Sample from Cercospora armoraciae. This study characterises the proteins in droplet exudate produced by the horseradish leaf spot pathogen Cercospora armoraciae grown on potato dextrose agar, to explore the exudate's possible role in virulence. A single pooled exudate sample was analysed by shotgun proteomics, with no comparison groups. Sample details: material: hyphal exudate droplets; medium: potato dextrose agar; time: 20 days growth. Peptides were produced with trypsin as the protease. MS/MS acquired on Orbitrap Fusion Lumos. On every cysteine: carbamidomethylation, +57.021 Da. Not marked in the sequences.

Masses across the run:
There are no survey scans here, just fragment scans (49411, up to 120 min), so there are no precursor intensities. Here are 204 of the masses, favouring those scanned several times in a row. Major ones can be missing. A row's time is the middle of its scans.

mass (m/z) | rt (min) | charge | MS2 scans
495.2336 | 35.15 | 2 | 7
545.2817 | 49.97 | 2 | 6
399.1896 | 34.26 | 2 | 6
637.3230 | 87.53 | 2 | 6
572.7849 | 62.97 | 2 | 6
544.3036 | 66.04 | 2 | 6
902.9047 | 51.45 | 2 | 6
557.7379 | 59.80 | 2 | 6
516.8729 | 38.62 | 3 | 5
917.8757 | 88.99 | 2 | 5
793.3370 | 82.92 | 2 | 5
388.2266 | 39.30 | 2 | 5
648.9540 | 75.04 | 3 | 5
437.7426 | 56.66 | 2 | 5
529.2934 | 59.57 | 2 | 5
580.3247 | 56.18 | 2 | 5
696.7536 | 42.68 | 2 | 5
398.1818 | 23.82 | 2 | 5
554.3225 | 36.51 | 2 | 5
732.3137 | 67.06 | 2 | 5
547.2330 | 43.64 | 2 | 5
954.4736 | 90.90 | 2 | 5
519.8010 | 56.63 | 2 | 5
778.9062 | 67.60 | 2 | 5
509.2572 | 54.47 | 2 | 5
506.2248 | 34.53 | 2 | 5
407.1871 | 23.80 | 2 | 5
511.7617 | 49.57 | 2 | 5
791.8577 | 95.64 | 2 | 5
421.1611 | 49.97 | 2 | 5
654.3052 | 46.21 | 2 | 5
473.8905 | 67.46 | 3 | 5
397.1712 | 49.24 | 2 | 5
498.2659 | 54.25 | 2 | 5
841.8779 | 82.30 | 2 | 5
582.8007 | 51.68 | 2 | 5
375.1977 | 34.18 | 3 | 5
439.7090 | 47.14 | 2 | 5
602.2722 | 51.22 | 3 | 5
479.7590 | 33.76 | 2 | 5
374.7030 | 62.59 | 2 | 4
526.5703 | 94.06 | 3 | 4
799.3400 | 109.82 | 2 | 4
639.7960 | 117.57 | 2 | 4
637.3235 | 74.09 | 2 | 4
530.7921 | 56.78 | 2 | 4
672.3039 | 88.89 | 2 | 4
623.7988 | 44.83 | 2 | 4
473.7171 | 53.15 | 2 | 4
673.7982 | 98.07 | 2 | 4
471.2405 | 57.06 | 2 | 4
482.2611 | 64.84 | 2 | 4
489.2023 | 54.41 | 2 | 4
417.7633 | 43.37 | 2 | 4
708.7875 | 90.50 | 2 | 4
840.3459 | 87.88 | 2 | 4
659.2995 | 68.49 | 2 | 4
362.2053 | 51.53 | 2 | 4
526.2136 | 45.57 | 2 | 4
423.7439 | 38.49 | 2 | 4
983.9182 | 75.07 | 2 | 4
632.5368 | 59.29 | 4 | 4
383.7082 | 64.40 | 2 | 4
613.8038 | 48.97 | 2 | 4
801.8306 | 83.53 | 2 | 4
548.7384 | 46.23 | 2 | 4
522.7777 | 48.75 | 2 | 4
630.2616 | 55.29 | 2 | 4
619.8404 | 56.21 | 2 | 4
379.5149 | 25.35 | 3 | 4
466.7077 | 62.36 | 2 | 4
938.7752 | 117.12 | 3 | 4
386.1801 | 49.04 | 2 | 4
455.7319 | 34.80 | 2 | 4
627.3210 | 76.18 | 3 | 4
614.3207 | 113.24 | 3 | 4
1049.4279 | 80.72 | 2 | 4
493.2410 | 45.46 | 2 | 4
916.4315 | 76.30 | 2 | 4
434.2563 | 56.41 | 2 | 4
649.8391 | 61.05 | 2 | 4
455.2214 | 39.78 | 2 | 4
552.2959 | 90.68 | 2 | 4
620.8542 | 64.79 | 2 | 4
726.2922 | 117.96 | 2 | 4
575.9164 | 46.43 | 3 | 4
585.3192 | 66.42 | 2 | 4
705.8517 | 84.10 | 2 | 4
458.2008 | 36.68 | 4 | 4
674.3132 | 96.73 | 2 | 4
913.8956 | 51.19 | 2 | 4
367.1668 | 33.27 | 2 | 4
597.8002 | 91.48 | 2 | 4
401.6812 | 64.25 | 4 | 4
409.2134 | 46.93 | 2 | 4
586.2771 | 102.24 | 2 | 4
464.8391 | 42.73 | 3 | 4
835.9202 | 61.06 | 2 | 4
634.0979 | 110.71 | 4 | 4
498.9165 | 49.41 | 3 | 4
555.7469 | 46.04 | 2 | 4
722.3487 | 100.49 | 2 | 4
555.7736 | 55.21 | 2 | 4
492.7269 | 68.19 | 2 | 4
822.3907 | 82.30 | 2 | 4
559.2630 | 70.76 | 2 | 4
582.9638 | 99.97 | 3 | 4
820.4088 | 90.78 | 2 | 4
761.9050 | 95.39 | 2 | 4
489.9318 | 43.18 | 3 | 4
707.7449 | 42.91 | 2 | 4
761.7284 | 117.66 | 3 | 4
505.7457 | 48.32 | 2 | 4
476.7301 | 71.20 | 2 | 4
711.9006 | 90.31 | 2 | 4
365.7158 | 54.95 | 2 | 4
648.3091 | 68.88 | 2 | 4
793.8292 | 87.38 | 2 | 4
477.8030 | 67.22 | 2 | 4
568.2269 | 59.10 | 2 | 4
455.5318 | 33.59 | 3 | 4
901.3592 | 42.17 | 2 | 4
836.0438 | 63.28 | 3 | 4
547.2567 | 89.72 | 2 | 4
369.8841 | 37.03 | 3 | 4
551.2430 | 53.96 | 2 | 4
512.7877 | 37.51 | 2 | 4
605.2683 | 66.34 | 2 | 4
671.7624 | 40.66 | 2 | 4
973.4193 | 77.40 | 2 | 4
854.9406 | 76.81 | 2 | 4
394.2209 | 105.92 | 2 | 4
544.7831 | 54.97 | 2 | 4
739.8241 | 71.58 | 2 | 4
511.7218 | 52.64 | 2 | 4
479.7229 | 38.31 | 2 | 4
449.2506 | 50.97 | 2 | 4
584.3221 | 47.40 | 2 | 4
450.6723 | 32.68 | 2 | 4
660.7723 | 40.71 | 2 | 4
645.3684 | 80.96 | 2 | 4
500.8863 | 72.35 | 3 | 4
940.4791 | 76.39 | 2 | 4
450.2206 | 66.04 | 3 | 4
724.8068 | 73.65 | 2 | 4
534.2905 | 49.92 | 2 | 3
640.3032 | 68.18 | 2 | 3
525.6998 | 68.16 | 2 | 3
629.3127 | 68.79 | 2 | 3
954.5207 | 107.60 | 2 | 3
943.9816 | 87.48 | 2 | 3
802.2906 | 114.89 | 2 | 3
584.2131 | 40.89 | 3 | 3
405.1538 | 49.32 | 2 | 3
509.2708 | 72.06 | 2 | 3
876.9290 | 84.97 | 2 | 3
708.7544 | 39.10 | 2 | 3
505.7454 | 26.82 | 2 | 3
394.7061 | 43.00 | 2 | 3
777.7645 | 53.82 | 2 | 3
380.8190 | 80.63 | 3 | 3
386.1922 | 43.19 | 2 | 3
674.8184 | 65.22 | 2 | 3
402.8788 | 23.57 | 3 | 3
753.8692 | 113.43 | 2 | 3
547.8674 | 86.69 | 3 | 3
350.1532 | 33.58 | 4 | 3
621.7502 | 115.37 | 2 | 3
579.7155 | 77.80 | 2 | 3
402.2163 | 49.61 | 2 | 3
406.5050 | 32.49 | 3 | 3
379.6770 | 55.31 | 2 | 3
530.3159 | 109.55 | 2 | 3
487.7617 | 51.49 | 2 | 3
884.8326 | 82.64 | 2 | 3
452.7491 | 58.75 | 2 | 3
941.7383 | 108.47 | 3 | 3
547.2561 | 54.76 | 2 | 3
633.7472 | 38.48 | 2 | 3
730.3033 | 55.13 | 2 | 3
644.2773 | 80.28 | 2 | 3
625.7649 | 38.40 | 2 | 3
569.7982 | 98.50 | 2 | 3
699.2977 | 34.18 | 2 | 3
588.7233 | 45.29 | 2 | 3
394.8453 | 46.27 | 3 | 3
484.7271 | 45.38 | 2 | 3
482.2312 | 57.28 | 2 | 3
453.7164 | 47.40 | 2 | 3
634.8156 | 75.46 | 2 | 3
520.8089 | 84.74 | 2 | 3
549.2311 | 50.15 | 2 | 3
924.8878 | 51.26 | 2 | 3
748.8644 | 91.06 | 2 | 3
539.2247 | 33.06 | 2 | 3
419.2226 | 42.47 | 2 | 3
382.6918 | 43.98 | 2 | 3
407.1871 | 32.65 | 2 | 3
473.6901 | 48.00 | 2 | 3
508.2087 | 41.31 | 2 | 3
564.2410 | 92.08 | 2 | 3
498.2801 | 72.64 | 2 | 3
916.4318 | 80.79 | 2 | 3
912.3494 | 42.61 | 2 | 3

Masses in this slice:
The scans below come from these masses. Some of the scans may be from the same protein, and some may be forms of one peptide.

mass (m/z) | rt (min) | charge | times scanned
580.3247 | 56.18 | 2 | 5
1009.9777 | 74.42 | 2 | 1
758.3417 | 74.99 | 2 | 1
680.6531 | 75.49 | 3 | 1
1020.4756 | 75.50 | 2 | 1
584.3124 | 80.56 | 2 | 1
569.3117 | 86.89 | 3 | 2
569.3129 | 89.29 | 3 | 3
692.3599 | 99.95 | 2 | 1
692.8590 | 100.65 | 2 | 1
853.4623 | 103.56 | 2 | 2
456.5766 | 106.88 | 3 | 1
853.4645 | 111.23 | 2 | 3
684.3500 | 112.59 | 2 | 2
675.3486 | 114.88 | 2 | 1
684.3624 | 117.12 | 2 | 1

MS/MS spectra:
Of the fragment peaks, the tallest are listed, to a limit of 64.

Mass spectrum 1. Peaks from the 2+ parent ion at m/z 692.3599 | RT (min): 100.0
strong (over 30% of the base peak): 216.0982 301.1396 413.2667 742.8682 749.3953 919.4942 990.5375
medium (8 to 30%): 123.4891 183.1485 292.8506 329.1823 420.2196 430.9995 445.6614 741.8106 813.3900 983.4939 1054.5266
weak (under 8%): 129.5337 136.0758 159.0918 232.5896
Annotated peaks:
y4	420.2196
y7	813.3900
y9	983.4939
y10	1054.5266
b2	216.0982
b3	329.1823
y7-CH4SO	749.3953
y9-CH4SO	919.4942
y10-CH4SO	990.5375
Peptide candidates:
  TNLAGIVM[Oxidation]FGSTR via the M+1 peak (0.90)
From: Cutinase (CKM354_000831100, A0A9P3CIP7, Cercospora kikuchii)

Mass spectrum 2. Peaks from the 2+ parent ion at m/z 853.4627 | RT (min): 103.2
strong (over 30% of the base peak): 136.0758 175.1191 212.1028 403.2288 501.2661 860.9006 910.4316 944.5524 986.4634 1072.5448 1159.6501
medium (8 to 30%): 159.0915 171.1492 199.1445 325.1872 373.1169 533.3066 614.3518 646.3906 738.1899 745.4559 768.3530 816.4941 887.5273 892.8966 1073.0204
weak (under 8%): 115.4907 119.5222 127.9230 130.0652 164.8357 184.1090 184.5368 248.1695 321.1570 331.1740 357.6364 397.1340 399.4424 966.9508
Annotated peaks:
y1	175.1191
y5	533.3066
y6	646.3906
y7	745.4559
y8	816.4941
y9	887.5273
y10	944.5524
y12	1159.6501
b2	199.1445
a2	171.1492
imm(Y)	136.0758
Peptide candidates:
  VVAGGYSQGAAVITASVR (0.99)
From: Cutinase (CKM354_000831100, A0A9P3CIP7, Cercospora kikuchii)

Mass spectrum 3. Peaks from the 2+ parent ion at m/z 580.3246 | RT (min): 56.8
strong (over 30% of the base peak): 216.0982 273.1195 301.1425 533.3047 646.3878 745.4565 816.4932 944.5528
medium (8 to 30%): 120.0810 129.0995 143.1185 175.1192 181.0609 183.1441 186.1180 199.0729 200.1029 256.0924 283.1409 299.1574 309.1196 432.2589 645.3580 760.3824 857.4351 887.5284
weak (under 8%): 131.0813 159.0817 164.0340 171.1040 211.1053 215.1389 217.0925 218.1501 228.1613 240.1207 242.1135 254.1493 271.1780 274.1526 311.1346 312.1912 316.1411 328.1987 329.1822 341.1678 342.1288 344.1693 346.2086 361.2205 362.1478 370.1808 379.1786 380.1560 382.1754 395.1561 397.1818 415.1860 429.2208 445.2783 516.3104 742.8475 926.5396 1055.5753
Compared with scan 2, the neutral mass is about 546.28 Da lighter. Shared peaks include scan 2's y1, y5, y6, y7, y8, y9 and y10.
Annotated peaks:
y1	175.1192
y3	361.2205
y4	432.2589
y5	533.3047
y6	646.3878
y7	745.4565
y8	816.4932
y9	887.5284
y10	944.5528
b2	216.0982
b3	273.1195
y10-H2O	926.5396
y11-NH3	1055.5753
b2-NH3	199.0729
b3-NH3	256.0924
b5-H2O	397.1818
int(GAA)	200.1029
int(IT)	215.1389
Peptide candidates:
  SQGAAVITASVR (0.99)
From: Cutinase (CKM354_000831100, A0A9P3CIP7, Cercospora kikuchii)

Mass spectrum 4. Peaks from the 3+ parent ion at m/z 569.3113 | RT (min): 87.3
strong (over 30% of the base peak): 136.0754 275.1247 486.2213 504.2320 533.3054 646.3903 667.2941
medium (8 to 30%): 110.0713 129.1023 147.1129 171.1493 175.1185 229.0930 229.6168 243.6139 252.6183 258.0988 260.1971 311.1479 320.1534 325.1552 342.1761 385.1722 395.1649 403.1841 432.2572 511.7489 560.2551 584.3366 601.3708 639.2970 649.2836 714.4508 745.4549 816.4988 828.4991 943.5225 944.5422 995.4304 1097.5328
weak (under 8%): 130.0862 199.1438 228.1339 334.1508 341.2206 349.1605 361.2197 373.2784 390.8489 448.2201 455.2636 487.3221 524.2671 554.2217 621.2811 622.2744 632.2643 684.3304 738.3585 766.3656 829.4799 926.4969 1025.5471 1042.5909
Same neutral mass as scan 2, at another charge, but 16 min earlier. Shared peaks include scan 2's b2, y1, y5, y6, y7, y8 and y10.
Annotated peaks:
y1	175.1185
y3	361.2197
y4	432.2572
y5	533.3054
y6	646.3903
y7	745.4549
y8	816.4988
y10	944.5422
b2	199.1438
a2	171.1493
int(VAG)	228.1339
imm(Y)	136.0754
Peptide candidates:
  VVAGGYSQGAAVITASVR (0.99)
From: Cutinase (CKM354_000831100, A0A9P3CIP7, Cercospora kikuchii)

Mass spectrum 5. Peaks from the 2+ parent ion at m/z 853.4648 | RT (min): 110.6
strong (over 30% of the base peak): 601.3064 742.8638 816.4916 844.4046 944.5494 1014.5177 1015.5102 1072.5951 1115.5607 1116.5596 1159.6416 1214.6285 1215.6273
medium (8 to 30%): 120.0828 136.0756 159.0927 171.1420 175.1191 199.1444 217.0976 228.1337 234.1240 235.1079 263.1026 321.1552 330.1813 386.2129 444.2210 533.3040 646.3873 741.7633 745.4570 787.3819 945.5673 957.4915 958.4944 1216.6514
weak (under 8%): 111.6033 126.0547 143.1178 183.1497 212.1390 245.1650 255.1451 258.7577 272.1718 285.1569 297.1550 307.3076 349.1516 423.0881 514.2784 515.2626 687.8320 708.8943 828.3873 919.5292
Same neutral mass as scan 4, at another charge, but 23 min later. Recurring here: that scan's b2, y1, y5, y6, y7, y8 and y10.
Annotated peaks:
y1	175.1191
y5	533.3040
y6	646.3873
y7	745.4570
y8	816.4916
y10	944.5494
y12	1159.6416
b2	199.1444
int(VAG)	228.1337
int(VAGG)	285.1569
int(AGGY)	349.1516
imm(Y)	136.0756
Peptide candidates:
  VVAGGYSQGAAVITASVR (0.99)
From: Cutinase (CKM354_000831100, A0A9P3CIP7, Cercospora kikuchii)

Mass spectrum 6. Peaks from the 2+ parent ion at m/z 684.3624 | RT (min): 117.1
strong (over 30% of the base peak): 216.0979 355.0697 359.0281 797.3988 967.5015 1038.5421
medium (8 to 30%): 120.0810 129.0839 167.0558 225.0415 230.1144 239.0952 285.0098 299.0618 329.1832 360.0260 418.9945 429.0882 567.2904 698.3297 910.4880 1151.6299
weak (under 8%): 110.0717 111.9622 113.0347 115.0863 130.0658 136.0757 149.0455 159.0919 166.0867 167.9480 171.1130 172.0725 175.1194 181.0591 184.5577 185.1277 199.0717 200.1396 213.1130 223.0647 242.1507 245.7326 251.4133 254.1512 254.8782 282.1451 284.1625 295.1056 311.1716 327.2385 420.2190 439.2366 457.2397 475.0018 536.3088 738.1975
Annotated peaks:
y1	175.1194
y4	420.2190
y5	567.2904
y6	698.3297
y7	797.3988
y8	910.4880
y9	967.5015
y10	1038.5421
y11	1151.6299
b2	216.0979
b3	329.1832
b5	457.2397
b2-NH3	199.0717
b3-H2O	311.1716
b5-H2O	439.2366
int(GI)	171.1130
int(LA)	185.1277
int(LAG)	242.1507
imm(F)	120.0810
Peptide candidates:
  TNLAGIVMFGSTR via the M+1 peak (0.99)
From: Cutinase (CKM354_000831100, A0A9P3CIP7, Cercospora kikuchii)

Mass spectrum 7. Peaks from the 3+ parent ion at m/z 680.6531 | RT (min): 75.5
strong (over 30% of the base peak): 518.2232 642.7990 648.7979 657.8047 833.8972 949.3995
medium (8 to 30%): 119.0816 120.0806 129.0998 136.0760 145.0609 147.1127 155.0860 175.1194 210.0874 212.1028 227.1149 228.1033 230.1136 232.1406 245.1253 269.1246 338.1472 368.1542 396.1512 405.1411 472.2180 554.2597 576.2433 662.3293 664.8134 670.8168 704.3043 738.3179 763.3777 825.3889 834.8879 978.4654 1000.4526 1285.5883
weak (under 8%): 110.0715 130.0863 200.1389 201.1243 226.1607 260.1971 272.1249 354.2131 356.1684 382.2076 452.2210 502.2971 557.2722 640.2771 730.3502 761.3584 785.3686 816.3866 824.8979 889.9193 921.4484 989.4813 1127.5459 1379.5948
Annotated peaks:
y1	147.1127
y2	260.1971
y4	502.2971
y5	662.3293
y6	763.3777
y8	921.4484
y9	978.4654
y12	1285.5883
y15 2+	785.3686
y16 2+	833.8972
b2	145.0609
b10	949.3995
y1-NH3	130.0863
y8-H2O 2+	452.2210
y16-H2O 2+	824.8979
y16-NH3 2+	825.3889
int(PGN)	269.1246
int(PGNL)	382.2076
int(PGNLGD[Cation:Na])	576.2433
Peptide candidates:
  GSTQPGNLGDLGSATCNQLK plus a sodium ion in place of a proton (+21.982 Da), site not determined (0.90)
From: Cutinase (CKM354_000831100, A0A9P3CIP7, Cercospora kikuchii)

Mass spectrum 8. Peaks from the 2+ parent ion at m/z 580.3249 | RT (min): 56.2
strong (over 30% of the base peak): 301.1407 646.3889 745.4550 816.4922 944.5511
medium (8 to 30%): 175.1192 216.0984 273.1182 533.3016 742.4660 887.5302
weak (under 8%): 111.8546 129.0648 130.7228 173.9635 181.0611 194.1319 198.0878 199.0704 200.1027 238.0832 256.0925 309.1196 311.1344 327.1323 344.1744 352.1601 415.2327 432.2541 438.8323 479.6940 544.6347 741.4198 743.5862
Same precursor as scan 3. The peaks in common include that scan's y1, y4, y5, y6, y7, y8, y9 and y10.
Annotated peaks:
y1	175.1192
y4	432.2541
y5	533.3016
y6	646.3889
y7	745.4550
y8	816.4922
y9	887.5302
y10	944.5511
b2	216.0984
b3	273.1182
y4-NH3	415.2327
b2-H2O	198.0878
b2-NH3	199.0704
b3-NH3	256.0925
b4-NH3	327.1323
int(GA)	129.0648
int(GAA)	200.1027
Peptide candidates:
  SQGAAVITASVR (0.99)
From: Cutinase (CKM354_000831100, A0A9P3CIP7, Cercospora kikuchii)

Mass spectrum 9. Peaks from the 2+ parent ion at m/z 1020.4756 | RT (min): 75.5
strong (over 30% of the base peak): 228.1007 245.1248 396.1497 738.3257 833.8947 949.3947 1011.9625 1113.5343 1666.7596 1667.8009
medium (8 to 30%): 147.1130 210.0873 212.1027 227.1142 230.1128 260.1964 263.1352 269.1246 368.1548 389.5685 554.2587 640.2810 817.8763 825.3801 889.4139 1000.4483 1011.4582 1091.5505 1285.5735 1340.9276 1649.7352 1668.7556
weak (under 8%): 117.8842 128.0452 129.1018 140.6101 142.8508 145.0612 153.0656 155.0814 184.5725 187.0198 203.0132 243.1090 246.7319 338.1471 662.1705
Annotated peaks:
y1	147.1130
y2	260.1964
y10	1091.5505
y12	1285.5735
y16	1666.7596
y16 2+	833.8947
b2	145.0612
b10	949.3947
y1-H2O	129.1018
y16-NH3	1649.7352
y16-NH3 2+	825.3801
y17-NH3 2+	889.4139
b3-H2O	228.1007
precursor-H2O 2+	1011.4582
precursor-NH3 2+	1011.9625
int(PG)	155.0814
int(TQ-H2O)	212.1027
int(TQ)	230.1128
int(NQ)	243.1090
int(PGN)	269.1246
Peptide candidates:
  GSTQPGNLGDLGSATCNQLK, carrying a sodium ion in place of a proton (+21.982 Da) at an undetermined site (0.40)
From: Cutinase (CKM354_000831100, A0A9P3CIP7, Cercospora kikuchii), if the peptide is right

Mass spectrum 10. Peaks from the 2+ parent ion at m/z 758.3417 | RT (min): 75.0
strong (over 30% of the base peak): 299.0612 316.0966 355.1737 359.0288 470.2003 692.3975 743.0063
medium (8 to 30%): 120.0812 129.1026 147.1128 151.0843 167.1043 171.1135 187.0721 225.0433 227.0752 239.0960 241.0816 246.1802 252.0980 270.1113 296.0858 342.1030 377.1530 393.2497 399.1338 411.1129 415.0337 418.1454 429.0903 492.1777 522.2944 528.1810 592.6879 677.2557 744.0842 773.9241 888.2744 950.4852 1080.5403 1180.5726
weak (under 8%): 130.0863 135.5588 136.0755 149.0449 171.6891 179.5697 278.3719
Annotated peaks:
y1	147.1128
y2	246.1802
y3	393.2497
y4	522.2944
y6	692.3975
y8	950.4852
y10	1180.5726
b2	187.0721
y1-H2O	129.1026
y1-NH3	130.0863
b3-H2O	316.0966
imm(F)	120.0812
Peptide candidates:
  EGM[Oxidation]TEEEGIEFVK via the M+2 peak (0.99)
From: Proteasome subunit beta (CKM354_001261700, A0A9P3L2W4, Cercospora kikuchii)

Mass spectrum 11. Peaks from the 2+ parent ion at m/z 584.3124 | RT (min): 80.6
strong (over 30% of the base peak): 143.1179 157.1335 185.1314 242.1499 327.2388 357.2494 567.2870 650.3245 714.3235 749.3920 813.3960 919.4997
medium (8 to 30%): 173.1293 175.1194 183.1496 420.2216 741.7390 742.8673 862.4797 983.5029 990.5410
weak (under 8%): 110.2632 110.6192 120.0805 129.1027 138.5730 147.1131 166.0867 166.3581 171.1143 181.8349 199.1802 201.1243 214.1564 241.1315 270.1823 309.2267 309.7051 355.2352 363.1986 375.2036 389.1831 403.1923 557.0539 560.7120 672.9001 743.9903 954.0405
Annotated peaks:
y1	175.1194
y3	363.1986
y4	420.2216
y5	567.2870
y6	714.3235
y7	813.3960
y9	983.5029
b2	185.1314
b3	242.1499
b4	355.2352
y4-NH3	403.1923
y6-CH4SO	650.3245
y7-CH4SO	749.3920
y8-CH4SO	862.4797
y9-CH4SO	919.4997
y10-CH4SO	990.5410
a2	157.1335
a3	214.1564
a4	327.2388
int(GI-CO)	143.1179
int(GI)	171.1143
int(GIV)	270.1823
imm(F)	120.0805
Peptide candidates:
  LAGIVM[Oxidation]FGSTR (0.99)
From: Cutinase (CKM354_000831100, A0A9P3CIP7, Cercospora kikuchii)

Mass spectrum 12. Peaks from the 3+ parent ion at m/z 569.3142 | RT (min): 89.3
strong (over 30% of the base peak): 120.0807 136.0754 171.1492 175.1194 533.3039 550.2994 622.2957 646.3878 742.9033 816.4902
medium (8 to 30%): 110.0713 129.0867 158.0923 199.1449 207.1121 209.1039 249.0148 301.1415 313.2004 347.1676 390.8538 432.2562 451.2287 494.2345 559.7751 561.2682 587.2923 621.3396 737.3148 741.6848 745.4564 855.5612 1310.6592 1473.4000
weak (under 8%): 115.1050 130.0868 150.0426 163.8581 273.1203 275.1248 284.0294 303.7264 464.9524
The same neutral mass as scan 5, in a different charge state, but 21 min earlier. The peaks in common include scan 5's b2, y1, y5, y6, y7 and y8.
Annotated peaks:
y1	175.1194
y4	432.2562
y5	533.3039
y6	646.3878
y7	745.4564
y8	816.4902
b2	199.1449
y1-NH3	158.0923
a2	171.1492
int(SQG)	273.1203
imm(Y)	136.0754
Peptide candidates:
  VVAGGYSQGAAVITASVR (0.90)
From: Cutinase (CKM354_000831100, A0A9P3CIP7, Cercospora kikuchii)

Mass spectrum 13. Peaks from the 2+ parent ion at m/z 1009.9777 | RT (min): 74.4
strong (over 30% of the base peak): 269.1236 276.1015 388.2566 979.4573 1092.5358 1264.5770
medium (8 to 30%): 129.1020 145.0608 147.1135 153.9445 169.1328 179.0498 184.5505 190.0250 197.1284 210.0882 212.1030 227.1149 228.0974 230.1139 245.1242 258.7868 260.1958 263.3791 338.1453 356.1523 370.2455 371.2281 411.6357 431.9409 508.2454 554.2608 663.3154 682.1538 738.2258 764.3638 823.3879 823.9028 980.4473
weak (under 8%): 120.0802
Against scan 7, this peptide measures about 21.00 Da lighter. Recurring here: scan 7's b2, y1 and y2. Shifted by that mass, divided by the ion's charge: that scan's y12 to 1264.5770, y16 2+ to 823.3879.
Annotated peaks:
y1	147.1135
y2	260.1958
y3	388.2566
y5	663.3154
y6	764.3638
y9	979.4573
y10	1092.5358
y12	1264.5770
y16 2+	823.3879
b2	145.0608
y1-H2O	129.1020
y3-H2O	370.2455
y3-NH3	371.2281
b3-H2O	228.0974
b4-H2O	356.1523
int(TQ-H2O)	212.1030
int(TQ)	230.1139
int(PGN)	269.1236
int(PGNLGD)	554.2608
Peptide candidates:
  GSTQPGNLGDLGSATCN[Deamidated]QLK (0.98)
From: Cutinase (CKM354_000831100, A0A9P3CIP7, Cercospora kikuchii)

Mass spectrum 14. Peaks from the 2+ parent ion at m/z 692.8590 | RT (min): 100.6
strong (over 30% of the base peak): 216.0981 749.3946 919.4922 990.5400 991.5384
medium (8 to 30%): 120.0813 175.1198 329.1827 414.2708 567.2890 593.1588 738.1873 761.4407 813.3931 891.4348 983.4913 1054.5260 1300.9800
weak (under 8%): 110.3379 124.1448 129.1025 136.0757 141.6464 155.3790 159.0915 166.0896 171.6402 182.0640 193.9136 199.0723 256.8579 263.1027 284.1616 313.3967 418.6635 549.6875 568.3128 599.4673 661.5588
Annotated peaks:
y1	175.1198
y5	567.2890
y7	813.3931
y9	983.4913
y10	1054.5260
b2	216.0981
b3	329.1827
y7-CH4SO	749.3946
y10-CH4SO	990.5400
b2-NH3	199.0723
imm(F)	120.0813
y10-CH4SO isotope	991.5384
Peptide candidates:
  TNLAGIVM[Oxidation]FGSTR via the M+2 peak (0.99)
From: Cutinase (CKM354_000831100, A0A9P3CIP7, Cercospora kikuchii)

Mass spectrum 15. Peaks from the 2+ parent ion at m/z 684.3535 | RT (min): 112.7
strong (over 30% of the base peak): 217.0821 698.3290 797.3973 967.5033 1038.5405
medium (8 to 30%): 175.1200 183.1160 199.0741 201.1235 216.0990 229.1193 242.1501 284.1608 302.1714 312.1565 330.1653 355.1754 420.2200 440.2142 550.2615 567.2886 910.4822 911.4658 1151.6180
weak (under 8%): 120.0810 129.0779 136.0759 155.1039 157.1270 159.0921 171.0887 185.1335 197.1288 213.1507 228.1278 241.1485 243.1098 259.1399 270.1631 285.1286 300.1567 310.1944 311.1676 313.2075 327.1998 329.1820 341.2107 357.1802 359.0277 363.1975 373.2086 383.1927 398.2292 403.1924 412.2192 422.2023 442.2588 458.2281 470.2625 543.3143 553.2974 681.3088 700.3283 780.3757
Relative to scan 11, the neutral mass is about 200.08 Da heavier. Shared peaks include scan 11's y1, y3, y4 and y5.
Annotated peaks:
y1	175.1200
y3	363.1975
y4	420.2200
y5	567.2886
y6	698.3290
y7	797.3973
y8	910.4822
y9	967.5033
y10	1038.5405
y11	1151.6180
b2	217.0821
b3	330.1653
b5	458.2281
y2-NH3	259.1399
y4-NH3	403.1924
y5-NH3	550.2615
y6-NH3	681.3088
y7-NH3	780.3757
b2-H2O	199.0741
b3-H2O	312.1565
b4-H2O	383.1927
b5-H2O	440.2142
b6-H2O	553.2974
a3	302.1714
int(N[Deamidated]L-CO)	201.1235
int(N[Deamidated]L)	229.1193
int(LAG)	242.1501
int(N[Deamidated]LA)	300.1567
imm(F)	120.0810
Peptide candidates:
  TN[Deamidated]LAGIVMFGSTR (0.98)
From: Cutinase (CKM354_000831100, A0A9P3CIP7, Cercospora kikuchii)

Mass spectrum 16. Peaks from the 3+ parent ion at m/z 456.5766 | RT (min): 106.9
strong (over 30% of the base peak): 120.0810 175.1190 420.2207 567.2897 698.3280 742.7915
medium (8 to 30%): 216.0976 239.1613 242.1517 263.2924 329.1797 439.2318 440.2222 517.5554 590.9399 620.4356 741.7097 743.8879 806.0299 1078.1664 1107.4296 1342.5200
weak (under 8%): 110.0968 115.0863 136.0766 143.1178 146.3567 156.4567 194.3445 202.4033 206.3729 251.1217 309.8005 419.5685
Annotated peaks:
y1	175.1190
y4	420.2207
y5	567.2897
y6	698.3280
b2	216.0976
b3	329.1797
b5-H2O	439.2318
int(LAG)	242.1517
imm(F)	120.0810
Peptide candidates:
  TNLAGIVMFGSTR via the M+1 peak (0.99)
From: Cutinase (CKM354_000831100, A0A9P3CIP7, Cercospora kikuchii)

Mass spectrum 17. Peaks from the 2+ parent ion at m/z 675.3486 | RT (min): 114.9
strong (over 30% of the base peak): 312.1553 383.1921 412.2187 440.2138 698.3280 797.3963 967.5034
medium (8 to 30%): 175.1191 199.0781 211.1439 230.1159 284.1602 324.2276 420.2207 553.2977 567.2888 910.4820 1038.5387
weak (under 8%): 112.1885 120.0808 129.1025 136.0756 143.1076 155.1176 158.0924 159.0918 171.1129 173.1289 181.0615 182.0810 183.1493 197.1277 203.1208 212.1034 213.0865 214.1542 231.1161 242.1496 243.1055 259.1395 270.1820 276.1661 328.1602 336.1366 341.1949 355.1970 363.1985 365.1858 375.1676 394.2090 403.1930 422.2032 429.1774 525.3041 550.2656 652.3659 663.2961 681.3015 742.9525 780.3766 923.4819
Relative to scan 15, this peptide measures about 18.01 Da lighter. Recurring here: scan 15's y3, y4, y5, y6, y7, y8, y9 and y10. Moved by the same mass: that scan's b3 to 312.1553, b5 to 440.2138.
Annotated peaks:
y1	175.1191
y2	276.1661
y3	363.1985
y4	420.2207
y5	567.2888
y6	698.3280
y7	797.3963
y8	910.4820
y9	967.5034
y10	1038.5387
b3	312.1553
b4	383.1921
b5	440.2138
b6	553.2977
b7	652.3659
y1-NH3	158.0924
y2-NH3	259.1395
y4-NH3	403.1930
y5-NH3	550.2656
y6-NH3	681.3015
y7-NH3	780.3766
b2-H2O	181.0615
b4-H2O	365.1858
b5-H2O	422.2032
a3	284.1602
a4	355.1970
a5	412.2187
a6	525.3041
int(GI)	171.1129
int(VM-CO)	203.1208
int(VM)	231.1161
int(LAG)	242.1496
int(GIV)	270.1820
int(MFG)	336.1366
imm(F)	120.0808
Peptide candidates:
  TN[Ammonia-loss]LAGIVMFGSTR (0.75)
From: Cutinase (CKM354_000831100, A0A9P3CIP7, Cercospora kikuchii), if the peptide is right

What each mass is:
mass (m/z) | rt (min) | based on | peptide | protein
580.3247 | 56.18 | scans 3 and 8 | SQGAAVITASVR | Cutinase (A0A9P3CIP7)
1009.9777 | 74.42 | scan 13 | GSTQPGNLGDLGSATCN[Deamidated]QLK | Cutinase (A0A9P3CIP7)
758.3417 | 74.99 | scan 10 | EGM[Oxidation]TEEEGIEFVK via the M+2 peak | Proteasome subunit beta (A0A9P3L2W4)
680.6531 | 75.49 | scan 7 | GSTQPGNLGDLGSATCNQLK and a sodium ion in place of a proton (+21.982 Da), position not fixed by the fragments | Cutinase (A0A9P3CIP7)
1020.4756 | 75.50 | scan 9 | GSTQPGNLGDLGSATCNQLK and a sodium ion in place of a proton (+21.982 Da), position not fixed by the fragments (only a guess) | Cutinase (A0A9P3CIP7), if the peptide is right
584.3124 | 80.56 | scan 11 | LAGIVM[Oxidation]FGSTR | Cutinase (A0A9P3CIP7)
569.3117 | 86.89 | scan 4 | VVAGGYSQGAAVITASVR | Cutinase (A0A9P3CIP7)
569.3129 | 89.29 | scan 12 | VVAGGYSQGAAVITASVR | Cutinase (A0A9P3CIP7)
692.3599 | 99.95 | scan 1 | TNLAGIVM[Oxidation]FGSTR via the M+1 peak | Cutinase (A0A9P3CIP7)
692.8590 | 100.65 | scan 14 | TNLAGIVM[Oxidation]FGSTR via the M+2 peak | Cutinase (A0A9P3CIP7)
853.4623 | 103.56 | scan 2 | VVAGGYSQGAAVITASVR | Cutinase (A0A9P3CIP7)
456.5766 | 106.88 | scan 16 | TNLAGIVMFGSTR via the M+1 peak | Cutinase (A0A9P3CIP7)
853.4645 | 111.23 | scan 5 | VVAGGYSQGAAVITASVR | Cutinase (A0A9P3CIP7)
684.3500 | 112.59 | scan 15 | TN[Deamidated]LAGIVMFGSTR | Cutinase (A0A9P3CIP7)
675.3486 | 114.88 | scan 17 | TN[Ammonia-loss]LAGIVMFGSTR (uncertain) | Cutinase (A0A9P3CIP7), if the peptide is right
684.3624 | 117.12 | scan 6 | TNLAGIVMFGSTR via the M+1 peak | Cutinase (A0A9P3CIP7)

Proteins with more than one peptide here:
- Scans 1, 2, 3, 4, 5, 6, 7, 8, 11, 12, 13, 14, 15 and 16: 5 peptides of Cutinase (CKM354_000831100, A0A9P3CIP7, Cercospora kikuchii). These scans cover residues 50-69, 123-140 and 148-160 of its 221 residues. Scans 9 and 17 may belong here too.